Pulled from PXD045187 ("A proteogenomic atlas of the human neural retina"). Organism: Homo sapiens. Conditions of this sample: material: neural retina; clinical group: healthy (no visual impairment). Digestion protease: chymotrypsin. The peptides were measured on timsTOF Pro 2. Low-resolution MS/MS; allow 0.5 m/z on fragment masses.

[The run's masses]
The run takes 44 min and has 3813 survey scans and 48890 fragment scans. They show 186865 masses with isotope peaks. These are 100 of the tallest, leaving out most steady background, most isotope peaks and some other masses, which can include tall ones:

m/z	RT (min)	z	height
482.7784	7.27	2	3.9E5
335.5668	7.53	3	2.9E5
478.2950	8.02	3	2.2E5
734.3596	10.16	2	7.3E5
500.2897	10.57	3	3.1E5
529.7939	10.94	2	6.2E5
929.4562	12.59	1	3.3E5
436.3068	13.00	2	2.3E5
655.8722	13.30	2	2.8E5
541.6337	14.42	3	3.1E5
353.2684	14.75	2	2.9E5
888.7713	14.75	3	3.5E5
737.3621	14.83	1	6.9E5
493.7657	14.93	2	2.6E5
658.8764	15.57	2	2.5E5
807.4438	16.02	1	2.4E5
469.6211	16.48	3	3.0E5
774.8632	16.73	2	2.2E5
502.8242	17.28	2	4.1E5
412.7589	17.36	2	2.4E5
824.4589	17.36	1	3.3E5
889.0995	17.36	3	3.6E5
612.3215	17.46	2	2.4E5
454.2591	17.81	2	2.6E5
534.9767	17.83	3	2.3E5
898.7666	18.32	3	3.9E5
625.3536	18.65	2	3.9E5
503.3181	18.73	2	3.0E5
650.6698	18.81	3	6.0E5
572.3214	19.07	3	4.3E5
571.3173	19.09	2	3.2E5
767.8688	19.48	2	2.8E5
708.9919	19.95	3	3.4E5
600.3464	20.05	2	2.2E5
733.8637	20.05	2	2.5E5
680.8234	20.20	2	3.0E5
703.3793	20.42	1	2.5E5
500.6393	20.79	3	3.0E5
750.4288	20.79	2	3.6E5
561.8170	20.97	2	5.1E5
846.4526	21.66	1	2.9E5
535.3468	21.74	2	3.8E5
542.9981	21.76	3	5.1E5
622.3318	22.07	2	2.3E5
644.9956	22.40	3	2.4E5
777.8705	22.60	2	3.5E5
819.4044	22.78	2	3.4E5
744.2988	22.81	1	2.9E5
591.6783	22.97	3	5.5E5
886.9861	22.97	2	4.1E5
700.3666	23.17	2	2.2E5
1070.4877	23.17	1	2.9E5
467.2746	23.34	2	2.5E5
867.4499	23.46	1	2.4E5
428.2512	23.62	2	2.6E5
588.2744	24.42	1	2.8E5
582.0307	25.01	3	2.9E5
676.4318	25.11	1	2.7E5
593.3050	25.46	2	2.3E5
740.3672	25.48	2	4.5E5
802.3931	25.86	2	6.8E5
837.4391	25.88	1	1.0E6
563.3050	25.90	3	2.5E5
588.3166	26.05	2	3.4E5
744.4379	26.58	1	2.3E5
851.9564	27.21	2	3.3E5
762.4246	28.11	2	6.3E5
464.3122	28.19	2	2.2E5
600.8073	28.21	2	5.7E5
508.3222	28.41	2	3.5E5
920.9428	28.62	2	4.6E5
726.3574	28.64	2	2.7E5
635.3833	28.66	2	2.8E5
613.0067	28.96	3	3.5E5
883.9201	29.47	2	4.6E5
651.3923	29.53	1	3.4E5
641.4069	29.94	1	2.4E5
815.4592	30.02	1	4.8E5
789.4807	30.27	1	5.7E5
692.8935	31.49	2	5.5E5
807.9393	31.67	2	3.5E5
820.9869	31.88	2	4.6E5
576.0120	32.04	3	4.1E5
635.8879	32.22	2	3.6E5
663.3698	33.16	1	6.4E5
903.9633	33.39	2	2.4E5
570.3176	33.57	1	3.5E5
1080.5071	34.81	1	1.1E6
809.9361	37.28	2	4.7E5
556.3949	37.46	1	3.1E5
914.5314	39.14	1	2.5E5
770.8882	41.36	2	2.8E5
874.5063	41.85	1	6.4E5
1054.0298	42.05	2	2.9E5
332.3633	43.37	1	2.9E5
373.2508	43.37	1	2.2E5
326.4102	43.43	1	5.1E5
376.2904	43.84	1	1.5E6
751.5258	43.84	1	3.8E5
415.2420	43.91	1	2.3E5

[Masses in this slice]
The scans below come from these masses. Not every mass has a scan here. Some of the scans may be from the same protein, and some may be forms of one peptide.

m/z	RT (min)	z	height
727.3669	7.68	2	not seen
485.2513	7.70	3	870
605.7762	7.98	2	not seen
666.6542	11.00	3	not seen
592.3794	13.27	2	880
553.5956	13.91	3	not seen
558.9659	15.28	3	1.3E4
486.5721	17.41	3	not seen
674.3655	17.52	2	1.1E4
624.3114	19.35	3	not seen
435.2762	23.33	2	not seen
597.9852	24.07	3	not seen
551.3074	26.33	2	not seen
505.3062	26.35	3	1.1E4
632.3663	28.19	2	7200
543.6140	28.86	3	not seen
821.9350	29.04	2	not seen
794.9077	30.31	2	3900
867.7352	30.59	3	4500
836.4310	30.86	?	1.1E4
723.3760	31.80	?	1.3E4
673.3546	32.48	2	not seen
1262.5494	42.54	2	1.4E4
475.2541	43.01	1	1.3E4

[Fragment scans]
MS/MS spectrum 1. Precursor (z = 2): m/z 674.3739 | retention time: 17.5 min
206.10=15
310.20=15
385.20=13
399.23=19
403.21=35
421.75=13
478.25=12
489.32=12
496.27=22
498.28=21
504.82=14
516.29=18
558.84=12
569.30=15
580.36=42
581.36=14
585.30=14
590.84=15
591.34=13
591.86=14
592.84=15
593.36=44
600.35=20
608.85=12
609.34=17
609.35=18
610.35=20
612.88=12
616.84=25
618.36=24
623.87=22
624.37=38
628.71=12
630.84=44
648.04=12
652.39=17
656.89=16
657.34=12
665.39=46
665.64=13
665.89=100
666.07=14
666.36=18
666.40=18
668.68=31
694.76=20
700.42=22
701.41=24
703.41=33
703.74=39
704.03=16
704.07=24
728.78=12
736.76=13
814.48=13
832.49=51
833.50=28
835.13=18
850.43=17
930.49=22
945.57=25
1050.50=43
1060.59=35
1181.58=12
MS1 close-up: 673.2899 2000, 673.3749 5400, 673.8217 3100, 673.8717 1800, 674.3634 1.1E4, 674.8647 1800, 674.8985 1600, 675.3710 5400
Assigned peaks:
489.32 → y5
832.49 → y8
945.57 → y9
1060.59 → y10
580.36 → y11(2+)
623.87 → y12(2+)
403.21 → b4
516.29 → b5
930.49 → b9
814.48 → y8-H2O
385.20 → b4-H2O
498.28 → b5-H2O
665.39 → parent-H2O(2+)
833.50 → y8+i
Leading candidate: TSVDLTNKATGKL [99%]
Protein: Acyl-coenzyme A thioesterase 13 (ACOT13, Q9NPJ3)

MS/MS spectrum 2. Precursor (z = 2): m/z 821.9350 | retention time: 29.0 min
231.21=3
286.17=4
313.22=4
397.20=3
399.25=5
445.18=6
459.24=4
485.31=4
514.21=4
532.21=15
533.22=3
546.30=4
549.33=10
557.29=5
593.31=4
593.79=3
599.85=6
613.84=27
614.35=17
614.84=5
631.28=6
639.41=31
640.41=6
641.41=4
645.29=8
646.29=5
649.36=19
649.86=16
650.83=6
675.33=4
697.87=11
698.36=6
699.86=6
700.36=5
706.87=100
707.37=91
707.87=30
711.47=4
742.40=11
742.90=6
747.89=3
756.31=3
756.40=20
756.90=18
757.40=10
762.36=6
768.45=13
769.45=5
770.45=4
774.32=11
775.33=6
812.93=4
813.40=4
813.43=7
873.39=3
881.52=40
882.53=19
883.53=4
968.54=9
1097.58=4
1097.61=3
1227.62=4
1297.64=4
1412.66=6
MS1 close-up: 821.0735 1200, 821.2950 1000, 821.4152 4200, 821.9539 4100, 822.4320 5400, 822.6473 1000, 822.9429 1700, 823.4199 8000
Assigned peaks:
231.21 → y2
546.30 → y5
675.33 → y6
762.36 → y7
313.22 → b3
639.41 → b6
768.45 → b7
881.52 → b8
968.54 → b9
1097.58 → b10
549.33 → b10(2+)
613.84 → b11(2+)
1297.64 → b12
649.36 → b12(2+)
1412.66 → b13
706.87 → b13(2+)
399.25 → y4-H2O
697.87 → b13-H2O(2+)
756.40 → b14(2+) or y14-H2O(2+)
812.93 → parent-H2O(2+)
640.41 → b6+i
769.45 → b7+i
882.53 → b8+i
Leading candidate: LAQRAVELSEEADVL [99%]
Protein: CDK5 regulatory subunit-associated protein 3 (CDK5RAP3, Q96JB5)

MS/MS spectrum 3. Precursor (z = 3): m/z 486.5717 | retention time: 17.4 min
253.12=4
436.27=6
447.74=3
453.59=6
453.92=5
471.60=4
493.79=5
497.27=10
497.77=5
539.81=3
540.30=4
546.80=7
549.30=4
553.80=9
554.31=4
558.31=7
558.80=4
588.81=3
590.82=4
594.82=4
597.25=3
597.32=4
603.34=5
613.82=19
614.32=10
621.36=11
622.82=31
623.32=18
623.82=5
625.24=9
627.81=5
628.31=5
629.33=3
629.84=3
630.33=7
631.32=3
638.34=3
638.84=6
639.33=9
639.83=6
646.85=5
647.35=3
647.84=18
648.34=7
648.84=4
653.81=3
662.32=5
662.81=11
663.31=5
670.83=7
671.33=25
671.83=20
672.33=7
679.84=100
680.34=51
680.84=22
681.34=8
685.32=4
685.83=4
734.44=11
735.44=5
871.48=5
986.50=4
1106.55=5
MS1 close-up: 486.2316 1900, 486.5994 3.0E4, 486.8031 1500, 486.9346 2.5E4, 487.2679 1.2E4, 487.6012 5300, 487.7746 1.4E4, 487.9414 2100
Assigned peaks:
597.32 → y5
497.27 → y9(2+)
622.82 → y11(2+)
679.84 → y12(2+)
638.84 → b12(2+)
614.32 → y11-H2O(2+)
Leading candidate: VIHDVAPEDSGRY [90%]; VNEEDHLRVISM[+15.9949] [5%]
The fragments do not clearly separate these candidates.
Protein: Inactive tyrosine-protein kinase 7 (PTK7, Q13308)

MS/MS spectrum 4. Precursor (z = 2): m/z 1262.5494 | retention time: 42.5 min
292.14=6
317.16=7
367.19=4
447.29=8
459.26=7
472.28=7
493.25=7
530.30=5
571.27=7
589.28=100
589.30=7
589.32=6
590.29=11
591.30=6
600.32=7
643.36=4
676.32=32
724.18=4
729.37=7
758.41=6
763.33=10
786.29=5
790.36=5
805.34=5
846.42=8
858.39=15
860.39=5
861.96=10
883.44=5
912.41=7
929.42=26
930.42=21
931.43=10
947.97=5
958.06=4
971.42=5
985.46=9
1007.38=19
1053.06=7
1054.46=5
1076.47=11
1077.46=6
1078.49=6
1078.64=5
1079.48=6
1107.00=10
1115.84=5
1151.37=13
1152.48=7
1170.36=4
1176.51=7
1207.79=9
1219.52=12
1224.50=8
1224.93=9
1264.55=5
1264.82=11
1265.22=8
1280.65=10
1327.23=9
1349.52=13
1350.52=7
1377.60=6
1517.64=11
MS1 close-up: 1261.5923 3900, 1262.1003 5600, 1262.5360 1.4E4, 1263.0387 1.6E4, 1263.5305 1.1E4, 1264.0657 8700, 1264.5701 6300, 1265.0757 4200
Assigned peaks:
589.28 → y5
676.32 → y6
763.33 → y7
1007.38 → y9
1349.52 → y12
600.32 → b6
729.37 → b7
858.39 → b8
929.42 → b9
1076.47 → b10
1517.64 → b14
317.16 → y2-NH3
571.27 → y5-H2O
912.41 → b9-NH3
1077.46 → b10+i
1350.52 → y12+i
Leading candidate: SLEQAAEEAFVNDIDESSPGTEW [90%]
Protein: Clathrin light chain A (CLTA, P09496)

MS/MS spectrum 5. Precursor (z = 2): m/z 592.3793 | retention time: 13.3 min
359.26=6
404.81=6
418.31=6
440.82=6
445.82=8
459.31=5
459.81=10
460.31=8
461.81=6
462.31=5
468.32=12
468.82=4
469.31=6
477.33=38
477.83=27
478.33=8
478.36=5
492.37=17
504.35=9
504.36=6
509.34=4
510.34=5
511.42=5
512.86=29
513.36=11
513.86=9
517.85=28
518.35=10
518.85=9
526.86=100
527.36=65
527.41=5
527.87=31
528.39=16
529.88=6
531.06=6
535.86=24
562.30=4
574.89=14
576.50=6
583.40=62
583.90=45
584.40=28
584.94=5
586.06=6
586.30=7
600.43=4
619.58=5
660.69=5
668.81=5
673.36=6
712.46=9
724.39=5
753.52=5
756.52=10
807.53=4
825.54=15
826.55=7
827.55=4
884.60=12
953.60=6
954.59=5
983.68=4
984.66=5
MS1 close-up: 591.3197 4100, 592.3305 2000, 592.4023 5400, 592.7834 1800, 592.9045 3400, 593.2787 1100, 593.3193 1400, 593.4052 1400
Assigned peaks:
359.26 → y3
600.43 → y5
756.52 → y6
884.60 → y7
983.68 → y8
492.37 → y8(2+)
712.46 → b6
825.54 → b7
953.60 → b8
477.33 → b8(2+)
526.86 → b9(2+)
807.53 → b7-H2O
583.40 → parent-H2O(2+)
826.55 → b7+i
Leading candidate: EAVKRKIQVL [99%]
Protein: Isoform 2 of Tropomyosin alpha-3 chain (TPM3, P06753-2) (or a close relative)

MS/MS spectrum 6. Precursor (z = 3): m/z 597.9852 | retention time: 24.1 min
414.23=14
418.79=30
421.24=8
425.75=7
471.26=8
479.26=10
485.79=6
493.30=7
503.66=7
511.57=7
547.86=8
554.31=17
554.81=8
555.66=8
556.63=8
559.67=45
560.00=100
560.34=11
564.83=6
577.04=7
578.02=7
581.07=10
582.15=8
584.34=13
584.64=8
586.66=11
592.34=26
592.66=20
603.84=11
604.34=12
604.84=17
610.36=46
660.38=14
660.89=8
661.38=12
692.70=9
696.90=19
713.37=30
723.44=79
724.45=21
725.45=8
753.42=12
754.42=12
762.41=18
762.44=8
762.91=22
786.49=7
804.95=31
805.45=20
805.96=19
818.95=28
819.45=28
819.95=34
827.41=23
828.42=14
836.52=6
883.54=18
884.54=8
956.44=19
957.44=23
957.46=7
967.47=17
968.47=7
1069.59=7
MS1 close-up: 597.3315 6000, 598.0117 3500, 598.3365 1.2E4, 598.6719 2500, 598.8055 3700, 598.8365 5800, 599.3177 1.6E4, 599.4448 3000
Assigned peaks:
610.36 → y5
723.44 → y6
836.52 → y7
418.79 → y7(2+)
604.84 → y10(2+)
560.00 → y14(3+)
471.26 → b4
584.34 → b5
713.37 → b6
827.41 → b7
414.23 → b7(2+)
956.44 → b8
1069.59 → b9
762.41 → b13(2+)
818.95 → b14(2+)
753.42 → b13-H2O(2+)
724.45 → y6+i
828.42 → b7+i
Leading candidate: DQRAIENELLARNIH [99%]
Protein: Glutathione synthetase (GSS, P48637)

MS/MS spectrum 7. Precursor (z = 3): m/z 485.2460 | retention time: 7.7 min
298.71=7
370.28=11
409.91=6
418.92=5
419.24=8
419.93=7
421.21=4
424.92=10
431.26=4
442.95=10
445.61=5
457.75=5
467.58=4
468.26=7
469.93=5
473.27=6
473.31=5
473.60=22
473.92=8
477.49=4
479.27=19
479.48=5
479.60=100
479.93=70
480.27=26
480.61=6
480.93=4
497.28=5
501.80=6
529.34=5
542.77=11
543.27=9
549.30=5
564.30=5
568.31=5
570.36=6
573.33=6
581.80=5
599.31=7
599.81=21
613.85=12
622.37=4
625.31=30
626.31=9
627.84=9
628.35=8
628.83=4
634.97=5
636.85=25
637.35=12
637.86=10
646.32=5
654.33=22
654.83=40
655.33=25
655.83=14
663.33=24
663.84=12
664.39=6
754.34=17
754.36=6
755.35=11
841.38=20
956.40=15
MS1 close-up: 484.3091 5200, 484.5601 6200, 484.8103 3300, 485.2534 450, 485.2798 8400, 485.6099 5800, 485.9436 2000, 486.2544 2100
Assigned peaks:
625.31 → y5
754.34 → y6
841.38 → y7
421.21 → y7(2+)
956.40 → y8
542.77 → y9(2+)
599.31 → y10(2+)
663.33 → y11(2+)
370.28 → b3
479.93 → b8(2+)
636.85 → b11(2+)
424.92 → b11(3+)
654.33 → y11-H2O(2+)
627.84 → b11-H2O(2+)
626.31 → y5+i
Leading candidate: KQLKDSEERASY [99%]
Protein: Glutathione synthetase (GSS, P48637)

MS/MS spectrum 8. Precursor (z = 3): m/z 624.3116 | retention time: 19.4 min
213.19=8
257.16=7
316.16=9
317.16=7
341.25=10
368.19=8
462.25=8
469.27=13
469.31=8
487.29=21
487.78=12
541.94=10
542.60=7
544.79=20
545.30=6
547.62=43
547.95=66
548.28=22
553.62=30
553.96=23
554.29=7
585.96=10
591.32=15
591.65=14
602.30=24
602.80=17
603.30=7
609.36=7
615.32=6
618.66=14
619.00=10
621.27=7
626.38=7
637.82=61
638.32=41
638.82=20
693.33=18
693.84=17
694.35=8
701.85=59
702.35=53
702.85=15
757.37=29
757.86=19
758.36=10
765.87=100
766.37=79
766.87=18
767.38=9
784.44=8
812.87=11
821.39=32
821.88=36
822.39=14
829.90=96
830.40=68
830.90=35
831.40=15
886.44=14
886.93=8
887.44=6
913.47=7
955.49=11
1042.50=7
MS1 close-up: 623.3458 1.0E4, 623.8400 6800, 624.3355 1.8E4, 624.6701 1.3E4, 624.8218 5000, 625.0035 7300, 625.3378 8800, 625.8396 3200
Assigned peaks:
487.29 → y8(2+)
544.79 → y9(2+)
602.30 → y10(2+)
637.82 → y11(2+)
701.85 → y12(2+)
765.87 → y13(2+)
829.90 → y14(2+)
886.44 → y15(2+)
213.19 → b2
341.25 → b3
469.27 → b4
626.38 → y5-H2O
618.66 → parent-H2O(3+)
Leading candidate: VLQQQADDAEERAERL [99%]
Protein: Isoform 2 of Tropomyosin alpha-3 chain (TPM3, P06753-2) (or a close relative)

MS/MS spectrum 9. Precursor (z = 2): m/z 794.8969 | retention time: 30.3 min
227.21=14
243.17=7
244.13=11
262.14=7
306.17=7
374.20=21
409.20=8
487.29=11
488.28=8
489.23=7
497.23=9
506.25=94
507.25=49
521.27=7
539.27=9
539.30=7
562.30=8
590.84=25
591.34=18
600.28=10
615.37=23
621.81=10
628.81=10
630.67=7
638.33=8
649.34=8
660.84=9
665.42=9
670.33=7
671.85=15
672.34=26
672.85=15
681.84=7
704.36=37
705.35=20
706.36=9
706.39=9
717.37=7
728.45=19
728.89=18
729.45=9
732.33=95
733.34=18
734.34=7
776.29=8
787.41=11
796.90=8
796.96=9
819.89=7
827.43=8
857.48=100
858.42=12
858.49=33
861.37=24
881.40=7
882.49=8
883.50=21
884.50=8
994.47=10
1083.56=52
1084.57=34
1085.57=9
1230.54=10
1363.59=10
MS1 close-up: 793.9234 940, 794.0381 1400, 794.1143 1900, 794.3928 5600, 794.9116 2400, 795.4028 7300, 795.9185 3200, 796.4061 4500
Assigned peaks:
262.14 → y2
409.20 → y3
506.25 → y4
732.33 → y6
861.37 → y7
681.84 → y11(2+)
227.21 → b2
487.29 → b4
615.37 → b5
728.45 → b6
857.48 → b7
1083.56 → b9
590.84 → b10(2+)
728.89 → b12(2+)
244.13 → y2-H2O
672.85 → y11-H2O(2+)
733.34 → y6+i
858.42 → b7+i
1084.57 → b9+i
Leading candidate: ILMEKIEPEPFEN [99%]
Protein: Glutathione synthetase (GSS, P48637)

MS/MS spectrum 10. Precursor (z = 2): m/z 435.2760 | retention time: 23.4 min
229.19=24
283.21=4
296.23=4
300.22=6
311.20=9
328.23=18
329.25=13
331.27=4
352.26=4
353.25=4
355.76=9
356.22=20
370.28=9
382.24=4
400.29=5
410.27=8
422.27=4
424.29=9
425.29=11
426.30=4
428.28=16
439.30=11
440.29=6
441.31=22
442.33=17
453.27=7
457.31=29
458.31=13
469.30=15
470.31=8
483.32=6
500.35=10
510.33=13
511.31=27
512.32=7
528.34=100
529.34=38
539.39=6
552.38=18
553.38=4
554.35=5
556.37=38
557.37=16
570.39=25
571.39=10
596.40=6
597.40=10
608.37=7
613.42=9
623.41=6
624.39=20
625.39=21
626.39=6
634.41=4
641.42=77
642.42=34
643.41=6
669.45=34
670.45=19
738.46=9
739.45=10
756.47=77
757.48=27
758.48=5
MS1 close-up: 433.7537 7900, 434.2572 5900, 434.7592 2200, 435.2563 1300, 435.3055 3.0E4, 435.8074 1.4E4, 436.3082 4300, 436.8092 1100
Assigned peaks:
229.19 → y2
300.22 → y3
428.28 → y4
556.37 → y5
669.45 → y6
756.47 → y7
570.39 → b5
641.42 → b6
738.46 → b7
283.21 → y3-NH3
410.27 → y4-H2O
539.39 → y5-NH3
739.45 → y7-NH3
296.23 → b3-H2O
424.29 → b4-H2O
425.29 → b4-NH3
552.38 → b5-H2O
623.41 → b6-H2O
624.39 → b6-NH3
613.42 → a6
557.37 → y5+i
571.39 → b5+i
642.42 → b6+i
670.45 → y6+i
757.48 → y7+i
Leading candidate: ISLKQAPL [99%]
Protein: Clathrin light chain A (CLTA, P09496)

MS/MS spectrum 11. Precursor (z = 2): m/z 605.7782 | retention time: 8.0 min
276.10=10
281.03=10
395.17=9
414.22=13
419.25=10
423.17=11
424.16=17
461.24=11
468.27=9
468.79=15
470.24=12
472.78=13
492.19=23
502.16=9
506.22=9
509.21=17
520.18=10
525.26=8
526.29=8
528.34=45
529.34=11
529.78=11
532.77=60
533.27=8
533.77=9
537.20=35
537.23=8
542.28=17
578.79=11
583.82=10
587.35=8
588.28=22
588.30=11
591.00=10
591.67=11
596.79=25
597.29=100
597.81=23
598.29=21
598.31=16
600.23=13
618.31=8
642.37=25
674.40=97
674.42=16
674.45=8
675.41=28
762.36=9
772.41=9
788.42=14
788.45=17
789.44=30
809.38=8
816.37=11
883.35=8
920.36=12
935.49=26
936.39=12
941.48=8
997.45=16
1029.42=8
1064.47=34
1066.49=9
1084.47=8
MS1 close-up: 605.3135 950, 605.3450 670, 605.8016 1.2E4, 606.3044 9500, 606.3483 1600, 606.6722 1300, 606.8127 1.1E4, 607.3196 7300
Assigned peaks:
674.40 → y6
788.45 → y7
935.49 → y8
468.27 → y8(2+)
276.10 → b2
423.17 → b3
537.20 → b4
762.36 → b6
1064.47 → b9
532.77 → b9(2+)
520.18 → b4-NH3
395.17 → a3
509.21 → a4
596.79 → parent-H2O(2+)
Leading candidate: C[+57.0215]DFNPKSSKQ [99%]
Protein: Clathrin light chain A (CLTA, P09496) (or a close relative)

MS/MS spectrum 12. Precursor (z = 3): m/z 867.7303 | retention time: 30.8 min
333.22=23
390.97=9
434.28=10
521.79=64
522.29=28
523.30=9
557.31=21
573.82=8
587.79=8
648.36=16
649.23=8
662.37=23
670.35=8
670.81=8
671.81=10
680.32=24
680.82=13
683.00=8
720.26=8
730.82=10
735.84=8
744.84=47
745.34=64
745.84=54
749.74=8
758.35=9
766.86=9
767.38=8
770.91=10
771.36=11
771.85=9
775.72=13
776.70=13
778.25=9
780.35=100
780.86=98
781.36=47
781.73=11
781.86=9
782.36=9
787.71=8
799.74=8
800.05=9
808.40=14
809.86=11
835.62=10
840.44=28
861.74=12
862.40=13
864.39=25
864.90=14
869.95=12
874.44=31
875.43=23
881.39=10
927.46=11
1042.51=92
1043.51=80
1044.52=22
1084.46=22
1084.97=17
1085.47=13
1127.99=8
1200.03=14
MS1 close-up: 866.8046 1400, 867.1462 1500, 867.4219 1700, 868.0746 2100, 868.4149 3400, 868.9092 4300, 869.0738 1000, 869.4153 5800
Assigned peaks:
333.22 → y2
434.28 → y3
648.36 → y5
874.44 → y7
1042.51 → y9
521.79 → y9(2+)
557.31 → y10(2+)
881.39 → y16(2+)
670.35 → b7
840.44 → b9
927.46 → b10
680.32 → b14(2+)
744.84 → b15(2+)
780.35 → b16(2+)
864.39 → b18(2+)
1084.46 → b22(2+)
735.84 → b15-H2O(2+)
771.36 → b16-H2O(2+)
649.23 → y5+i
875.43 → y7+i
Leading candidate: FHTGAVGGLSMDGEEAPAPEDVTKW [90%]
Protein: Isoform 1 of Sterile alpha motif domain-containing protein 11 (SAMD11, Q96NU1-1) (or a close relative)

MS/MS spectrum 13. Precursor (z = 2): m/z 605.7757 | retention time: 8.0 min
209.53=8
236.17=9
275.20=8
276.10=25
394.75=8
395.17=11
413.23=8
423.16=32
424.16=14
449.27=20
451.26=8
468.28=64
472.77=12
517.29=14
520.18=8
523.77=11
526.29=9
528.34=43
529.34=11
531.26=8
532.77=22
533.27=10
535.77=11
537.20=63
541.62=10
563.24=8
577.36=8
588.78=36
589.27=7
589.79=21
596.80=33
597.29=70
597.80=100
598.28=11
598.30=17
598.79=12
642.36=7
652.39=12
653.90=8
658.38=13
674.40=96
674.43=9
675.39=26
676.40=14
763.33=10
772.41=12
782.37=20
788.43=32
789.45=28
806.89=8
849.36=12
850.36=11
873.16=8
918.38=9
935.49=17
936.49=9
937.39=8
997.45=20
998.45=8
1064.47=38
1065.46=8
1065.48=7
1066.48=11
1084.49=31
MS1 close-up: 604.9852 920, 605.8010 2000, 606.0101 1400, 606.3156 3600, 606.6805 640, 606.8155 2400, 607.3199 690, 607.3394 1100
Same precursor as scan 11 and at about the same time. Shared peaks include that scan's b3, b4, b9, b9(2+), y6, y7, y8 and y8(2+).
Assigned peaks:
275.20 → y2
449.27 → y4
577.36 → y5
674.40 → y6
788.43 → y7
394.75 → y7(2+)
935.49 → y8
468.28 → y8(2+)
276.10 → b2
423.16 → b3
537.20 → b4
849.36 → b7
1064.47 → b9
532.77 → b9(2+)
520.18 → b4-NH3
918.38 → b8-H2O
395.17 → a3
596.80 → parent-H2O(2+)
1065.46 → b9+i
Leading candidate: C[+57.0215]DFNPKSSKQ [99%]
Protein: Clathrin light chain A (CLTA, P09496) (or a close relative)

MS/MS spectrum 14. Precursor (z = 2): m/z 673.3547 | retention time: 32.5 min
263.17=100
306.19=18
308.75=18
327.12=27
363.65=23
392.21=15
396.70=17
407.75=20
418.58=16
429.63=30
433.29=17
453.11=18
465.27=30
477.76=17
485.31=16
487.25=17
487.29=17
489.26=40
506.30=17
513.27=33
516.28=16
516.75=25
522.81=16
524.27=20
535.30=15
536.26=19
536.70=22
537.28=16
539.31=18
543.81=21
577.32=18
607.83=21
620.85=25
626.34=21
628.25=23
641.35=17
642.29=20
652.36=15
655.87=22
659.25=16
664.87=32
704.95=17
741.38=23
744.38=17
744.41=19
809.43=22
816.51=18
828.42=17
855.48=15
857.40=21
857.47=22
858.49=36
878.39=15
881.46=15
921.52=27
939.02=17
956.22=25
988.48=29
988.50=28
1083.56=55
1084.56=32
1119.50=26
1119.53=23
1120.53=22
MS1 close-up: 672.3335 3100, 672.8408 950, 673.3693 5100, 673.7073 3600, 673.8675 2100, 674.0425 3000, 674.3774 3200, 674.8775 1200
Against scan 9, this peptide measures about 243.08 Da lighter. Recurring here: that scan's b4, b7 and b9. Moved by the same mass: scan 9's y4 to 263.17 (y2 here), y6 to 489.26 (y4 here).
Assigned peaks:
263.17 → y2
392.21 → y3
489.26 → y4
988.48 → y8
1119.50 → y9
487.25 → b4
857.47 → b7
1083.56 → b9
1084.56 → b9+i
Leading candidate: ILMEKIEPEPF [98%]
Protein: Glutathione synthetase (GSS, P48637)

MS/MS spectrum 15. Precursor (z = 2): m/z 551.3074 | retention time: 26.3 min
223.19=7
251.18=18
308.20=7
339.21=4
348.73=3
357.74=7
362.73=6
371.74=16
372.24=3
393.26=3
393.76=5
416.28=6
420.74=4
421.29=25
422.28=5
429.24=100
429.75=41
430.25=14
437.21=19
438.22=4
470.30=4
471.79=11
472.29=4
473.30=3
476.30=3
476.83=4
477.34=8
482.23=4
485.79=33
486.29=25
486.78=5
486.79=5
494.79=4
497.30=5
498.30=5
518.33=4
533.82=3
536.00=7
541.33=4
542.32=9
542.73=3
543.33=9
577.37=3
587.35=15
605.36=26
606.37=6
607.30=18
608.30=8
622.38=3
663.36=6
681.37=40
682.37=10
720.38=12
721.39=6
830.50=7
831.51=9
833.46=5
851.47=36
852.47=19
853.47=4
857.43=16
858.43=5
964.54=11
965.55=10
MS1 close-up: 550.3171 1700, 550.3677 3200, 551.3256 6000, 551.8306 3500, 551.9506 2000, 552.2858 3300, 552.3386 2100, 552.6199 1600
Assigned peaks:
497.30 → y4
681.37 → y6
851.47 → y8
964.54 → y9
251.18 → b2
308.20 → b3
421.29 → b4
518.33 → b5
605.36 → b6
371.74 → b7(2+)
857.43 → b8
429.24 → b8(2+)
485.79 → b9(2+)
663.36 → y6-H2O
833.46 → y8-H2O
587.35 → b6-H2O
223.19 → a2
393.26 → a4
577.37 → a6
542.32 → parent-H2O(2+)
422.28 → b4+i
606.37 → b6+i
682.37 → y6+i
852.47 → y8+i
858.43 → b8+i
Leading candidate: HLGLPSHDLL [99%]
Protein: Isoform 1 of Sterile alpha motif domain-containing protein 11 (SAMD11, Q96NU1-1) (or a close relative)

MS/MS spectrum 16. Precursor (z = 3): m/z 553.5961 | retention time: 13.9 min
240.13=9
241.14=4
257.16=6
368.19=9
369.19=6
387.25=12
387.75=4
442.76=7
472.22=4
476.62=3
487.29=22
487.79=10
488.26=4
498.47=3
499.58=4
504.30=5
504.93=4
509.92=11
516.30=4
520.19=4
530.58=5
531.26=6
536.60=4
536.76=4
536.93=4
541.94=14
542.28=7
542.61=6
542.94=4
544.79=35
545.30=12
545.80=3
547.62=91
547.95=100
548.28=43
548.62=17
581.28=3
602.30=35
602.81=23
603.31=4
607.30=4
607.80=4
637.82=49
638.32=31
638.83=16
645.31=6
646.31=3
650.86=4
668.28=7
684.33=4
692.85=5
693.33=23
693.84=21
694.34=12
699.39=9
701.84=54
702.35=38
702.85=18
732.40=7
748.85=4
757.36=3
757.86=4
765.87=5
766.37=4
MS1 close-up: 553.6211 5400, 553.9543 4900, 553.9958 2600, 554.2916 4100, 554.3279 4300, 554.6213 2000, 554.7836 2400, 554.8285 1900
Relative to scan 8, the neutral mass is about 212.15 Da lighter. The peaks in common include that scan's y8(2+), y9(2+), y10(2+), y11(2+), y12(2+) and y13(2+). Moved by the same mass: scan 8's b4 to 257.16 (b2 here).
Assigned peaks:
387.25 → y6(2+)
487.29 → y8(2+)
544.79 → y9(2+)
602.30 → y10(2+)
637.82 → y11(2+)
701.84 → y12(2+)
765.87 → y13(2+)
257.16 → b2
509.92 → b13(3+)
240.13 → b2-NH3
368.19 → b3-NH3
668.28 → b6-H2O
547.95 → parent-H2O(3+)
Leading candidate: QQQADDAEERAERL [99%]
Protein: Isoform 2 of Tropomyosin alpha-3 chain (TPM3, P06753-2) (or a close relative)

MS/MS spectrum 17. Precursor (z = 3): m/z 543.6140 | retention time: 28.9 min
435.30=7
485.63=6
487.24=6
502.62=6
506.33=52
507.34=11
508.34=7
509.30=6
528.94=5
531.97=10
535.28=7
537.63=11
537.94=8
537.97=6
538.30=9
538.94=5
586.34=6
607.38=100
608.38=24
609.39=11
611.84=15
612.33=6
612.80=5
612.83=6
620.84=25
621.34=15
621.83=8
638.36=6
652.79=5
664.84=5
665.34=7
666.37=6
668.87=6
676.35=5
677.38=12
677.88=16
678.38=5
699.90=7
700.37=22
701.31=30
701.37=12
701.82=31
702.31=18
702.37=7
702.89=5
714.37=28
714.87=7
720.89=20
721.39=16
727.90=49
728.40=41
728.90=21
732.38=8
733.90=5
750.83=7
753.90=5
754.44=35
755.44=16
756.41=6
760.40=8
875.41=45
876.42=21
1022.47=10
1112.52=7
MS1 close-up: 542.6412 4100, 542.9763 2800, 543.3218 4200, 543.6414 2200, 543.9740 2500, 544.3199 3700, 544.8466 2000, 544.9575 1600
Assigned peaks:
506.33 → y4
607.38 → y5
754.44 → y6
1112.52 → y9
620.84 → y10(2+)
677.38 → y11(2+)
727.90 → y12(2+)
760.40 → b7
875.41 → b8
1022.47 → b9
611.84 → y10-H2O(2+)
537.63 → parent-H2O(3+)
507.34 → y4+i
608.38 → y5+i
755.44 → y6+i
876.42 → b8+i
Leading candidate: SSTIKQDDFTARLF [99%]
Protein: Glutathione synthetase (GSS, P48637)

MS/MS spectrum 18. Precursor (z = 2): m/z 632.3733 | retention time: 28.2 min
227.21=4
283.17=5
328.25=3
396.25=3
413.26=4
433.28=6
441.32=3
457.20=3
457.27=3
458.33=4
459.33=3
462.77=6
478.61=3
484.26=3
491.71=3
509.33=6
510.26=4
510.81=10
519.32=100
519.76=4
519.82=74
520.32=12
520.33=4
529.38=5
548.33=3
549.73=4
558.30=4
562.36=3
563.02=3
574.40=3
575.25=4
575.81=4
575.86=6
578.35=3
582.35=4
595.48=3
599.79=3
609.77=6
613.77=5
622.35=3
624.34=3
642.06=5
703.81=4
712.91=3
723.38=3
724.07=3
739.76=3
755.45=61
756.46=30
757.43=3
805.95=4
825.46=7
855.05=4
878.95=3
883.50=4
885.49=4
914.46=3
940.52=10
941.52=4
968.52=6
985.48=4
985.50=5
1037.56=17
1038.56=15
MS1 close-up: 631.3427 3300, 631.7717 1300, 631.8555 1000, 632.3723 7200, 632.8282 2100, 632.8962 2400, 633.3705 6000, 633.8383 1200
Assigned peaks:
458.33 → y4
529.38 → y5
755.45 → y7
883.50 → y8
940.52 → y9
1037.56 → y10
519.32 → y10(2+)
227.21 → b2
509.33 → b5
441.32 → y4-NH3
578.35 → a6
756.46 → y7+i
941.52 → y9+i
Leading candidate: LLPGQPEAVARL [99%]
Protein: Glutathione synthetase (GSS, P48637)

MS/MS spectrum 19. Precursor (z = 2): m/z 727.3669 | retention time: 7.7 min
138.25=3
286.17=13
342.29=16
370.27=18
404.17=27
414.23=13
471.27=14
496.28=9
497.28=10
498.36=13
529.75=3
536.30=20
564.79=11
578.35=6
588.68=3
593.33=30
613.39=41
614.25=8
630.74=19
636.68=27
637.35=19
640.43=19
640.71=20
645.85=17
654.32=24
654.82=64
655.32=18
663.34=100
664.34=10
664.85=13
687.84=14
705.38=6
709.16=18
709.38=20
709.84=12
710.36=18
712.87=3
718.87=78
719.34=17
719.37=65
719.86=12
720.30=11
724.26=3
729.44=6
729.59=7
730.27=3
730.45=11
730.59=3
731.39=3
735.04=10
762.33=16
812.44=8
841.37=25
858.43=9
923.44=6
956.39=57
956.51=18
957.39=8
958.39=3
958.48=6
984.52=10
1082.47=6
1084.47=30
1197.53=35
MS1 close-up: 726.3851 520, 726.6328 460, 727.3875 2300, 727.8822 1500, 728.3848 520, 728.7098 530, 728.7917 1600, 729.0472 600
The same neutral mass as scan 7, at another charge and at about the same time. The peaks in common include that scan's b3, y7, y8 and y11(2+).
Assigned peaks:
496.28 → y4
841.37 → y7
956.39 → y8
1084.47 → y9
1197.53 → y10
663.34 → y11(2+)
370.27 → b3
498.36 → b4
613.39 → b5
958.48 → b8
593.33 → b10(2+)
654.32 → y11-H2O(2+)
812.44 → b7-NH3
342.29 → a3
614.25 → b5+i
Leading candidate: KQLKDSEERASY [99%]
Protein: Glutathione synthetase (GSS, P48637)

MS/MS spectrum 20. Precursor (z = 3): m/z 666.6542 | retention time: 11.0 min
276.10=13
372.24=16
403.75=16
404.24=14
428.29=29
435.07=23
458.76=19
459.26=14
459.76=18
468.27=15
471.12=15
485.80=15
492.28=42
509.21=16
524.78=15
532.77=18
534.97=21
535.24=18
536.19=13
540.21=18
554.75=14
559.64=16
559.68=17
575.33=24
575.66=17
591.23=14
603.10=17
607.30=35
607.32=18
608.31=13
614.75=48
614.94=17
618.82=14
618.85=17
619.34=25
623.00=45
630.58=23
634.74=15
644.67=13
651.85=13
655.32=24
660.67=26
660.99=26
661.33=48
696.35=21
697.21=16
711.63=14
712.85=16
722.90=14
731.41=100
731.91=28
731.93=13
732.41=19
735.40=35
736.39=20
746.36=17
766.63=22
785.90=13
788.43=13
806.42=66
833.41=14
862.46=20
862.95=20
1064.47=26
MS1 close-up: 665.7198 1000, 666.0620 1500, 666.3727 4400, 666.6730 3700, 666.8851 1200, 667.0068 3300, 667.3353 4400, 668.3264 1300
Against scan 11, the neutral mass is about 787.40 Da heavier. Shared peaks include scan 11's b2, b9 and b9(2+).
Assigned peaks:
492.28 → y4
607.30 → y5
735.40 → y6
806.42 → y7
403.75 → y7(2+)
618.85 → y11(2+)
731.41 → y13(2+)
276.10 → b2
1064.47 → b9
532.77 → b9(2+)
696.35 → b12(2+)
509.21 → a4
575.33 → y10(2+) or y15(3+)
788.43 → y14(2+) or y7-H2O
660.67 → parent-H2O(3+)
736.39 → y6+i
Leading candidate: C[+57.0215]DFNPKSSKQAKDVSRM [99%]
Protein: Clathrin light chain A (CLTA, P09496)

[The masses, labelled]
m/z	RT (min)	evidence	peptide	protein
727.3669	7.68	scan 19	KQLKDSEERASY	GSS
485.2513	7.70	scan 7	KQLKDSEERASY	GSS
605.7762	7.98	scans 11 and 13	C[+57.0215]DFNPKSSKQ	CLTA (or a close relative)
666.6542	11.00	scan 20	C[+57.0215]DFNPKSSKQAKDVSRM	CLTA
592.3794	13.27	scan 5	EAVKRKIQVL	TPM3 (or a close relative)
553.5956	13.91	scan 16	QQQADDAEERAERL	TPM3 (or a close relative)
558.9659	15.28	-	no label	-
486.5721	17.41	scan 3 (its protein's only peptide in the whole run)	VIHDVAPEDSGRY	PTK7 (rests on one peptide)
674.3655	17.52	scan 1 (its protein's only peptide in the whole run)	TSVDLTNKATGKL	ACOT13 (rests on one peptide)
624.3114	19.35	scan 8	VLQQQADDAEERAERL	TPM3 (or a close relative)
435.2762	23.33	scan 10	ISLKQAPL	CLTA
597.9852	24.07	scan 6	DQRAIENELLARNIH	GSS
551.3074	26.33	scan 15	HLGLPSHDLL	SAMD11 (or a close relative)
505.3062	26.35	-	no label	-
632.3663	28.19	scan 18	LLPGQPEAVARL	GSS
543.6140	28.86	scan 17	SSTIKQDDFTARLF	GSS
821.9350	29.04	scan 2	LAQRAVELSEEADVL	CDK5RAP3
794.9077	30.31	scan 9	ILMEKIEPEPFEN	GSS
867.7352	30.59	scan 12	FHTGAVGGLSMDGEEAPAPEDVTKW	SAMD11 (or a close relative)
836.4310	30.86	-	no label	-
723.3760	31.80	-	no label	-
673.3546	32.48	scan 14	ILMEKIEPEPF	GSS
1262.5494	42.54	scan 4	SLEQAAEEAFVNDIDESSPGTEW	CLTA
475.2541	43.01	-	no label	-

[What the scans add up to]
- Scans 4, 10, 11, 13 and 20: 4 peptides of Clathrin light chain A (CLTA, P09496). These scans cover residues 189-211, 218-234 and 239-246 of its 248 residues. 1 of the peptides could also come from a close relative.
- Scans 5, 8 and 16: 3 peptides of Isoform 2 of Tropomyosin alpha-3 chain (TPM3, P06753-2). These scans cover residues 8-31 of its 248 residues. Each could also come from a close relative.
- Scans 6, 7, 9, 14, 17, 18 and 19: 6 peptides of Glutathione synthetase (GSS, P48637). These scans cover residues 91-104, 219-233, 320-331 and 384-408 of its 474 residues.
- Scans 12 and 15: 2 peptides of Isoform 1 of Sterile alpha motif domain-containing protein 11 (SAMD11, Q96NU1-1). These scans cover residues 28-37 and 318-342 of its 480 residues. Each could also come from a close relative.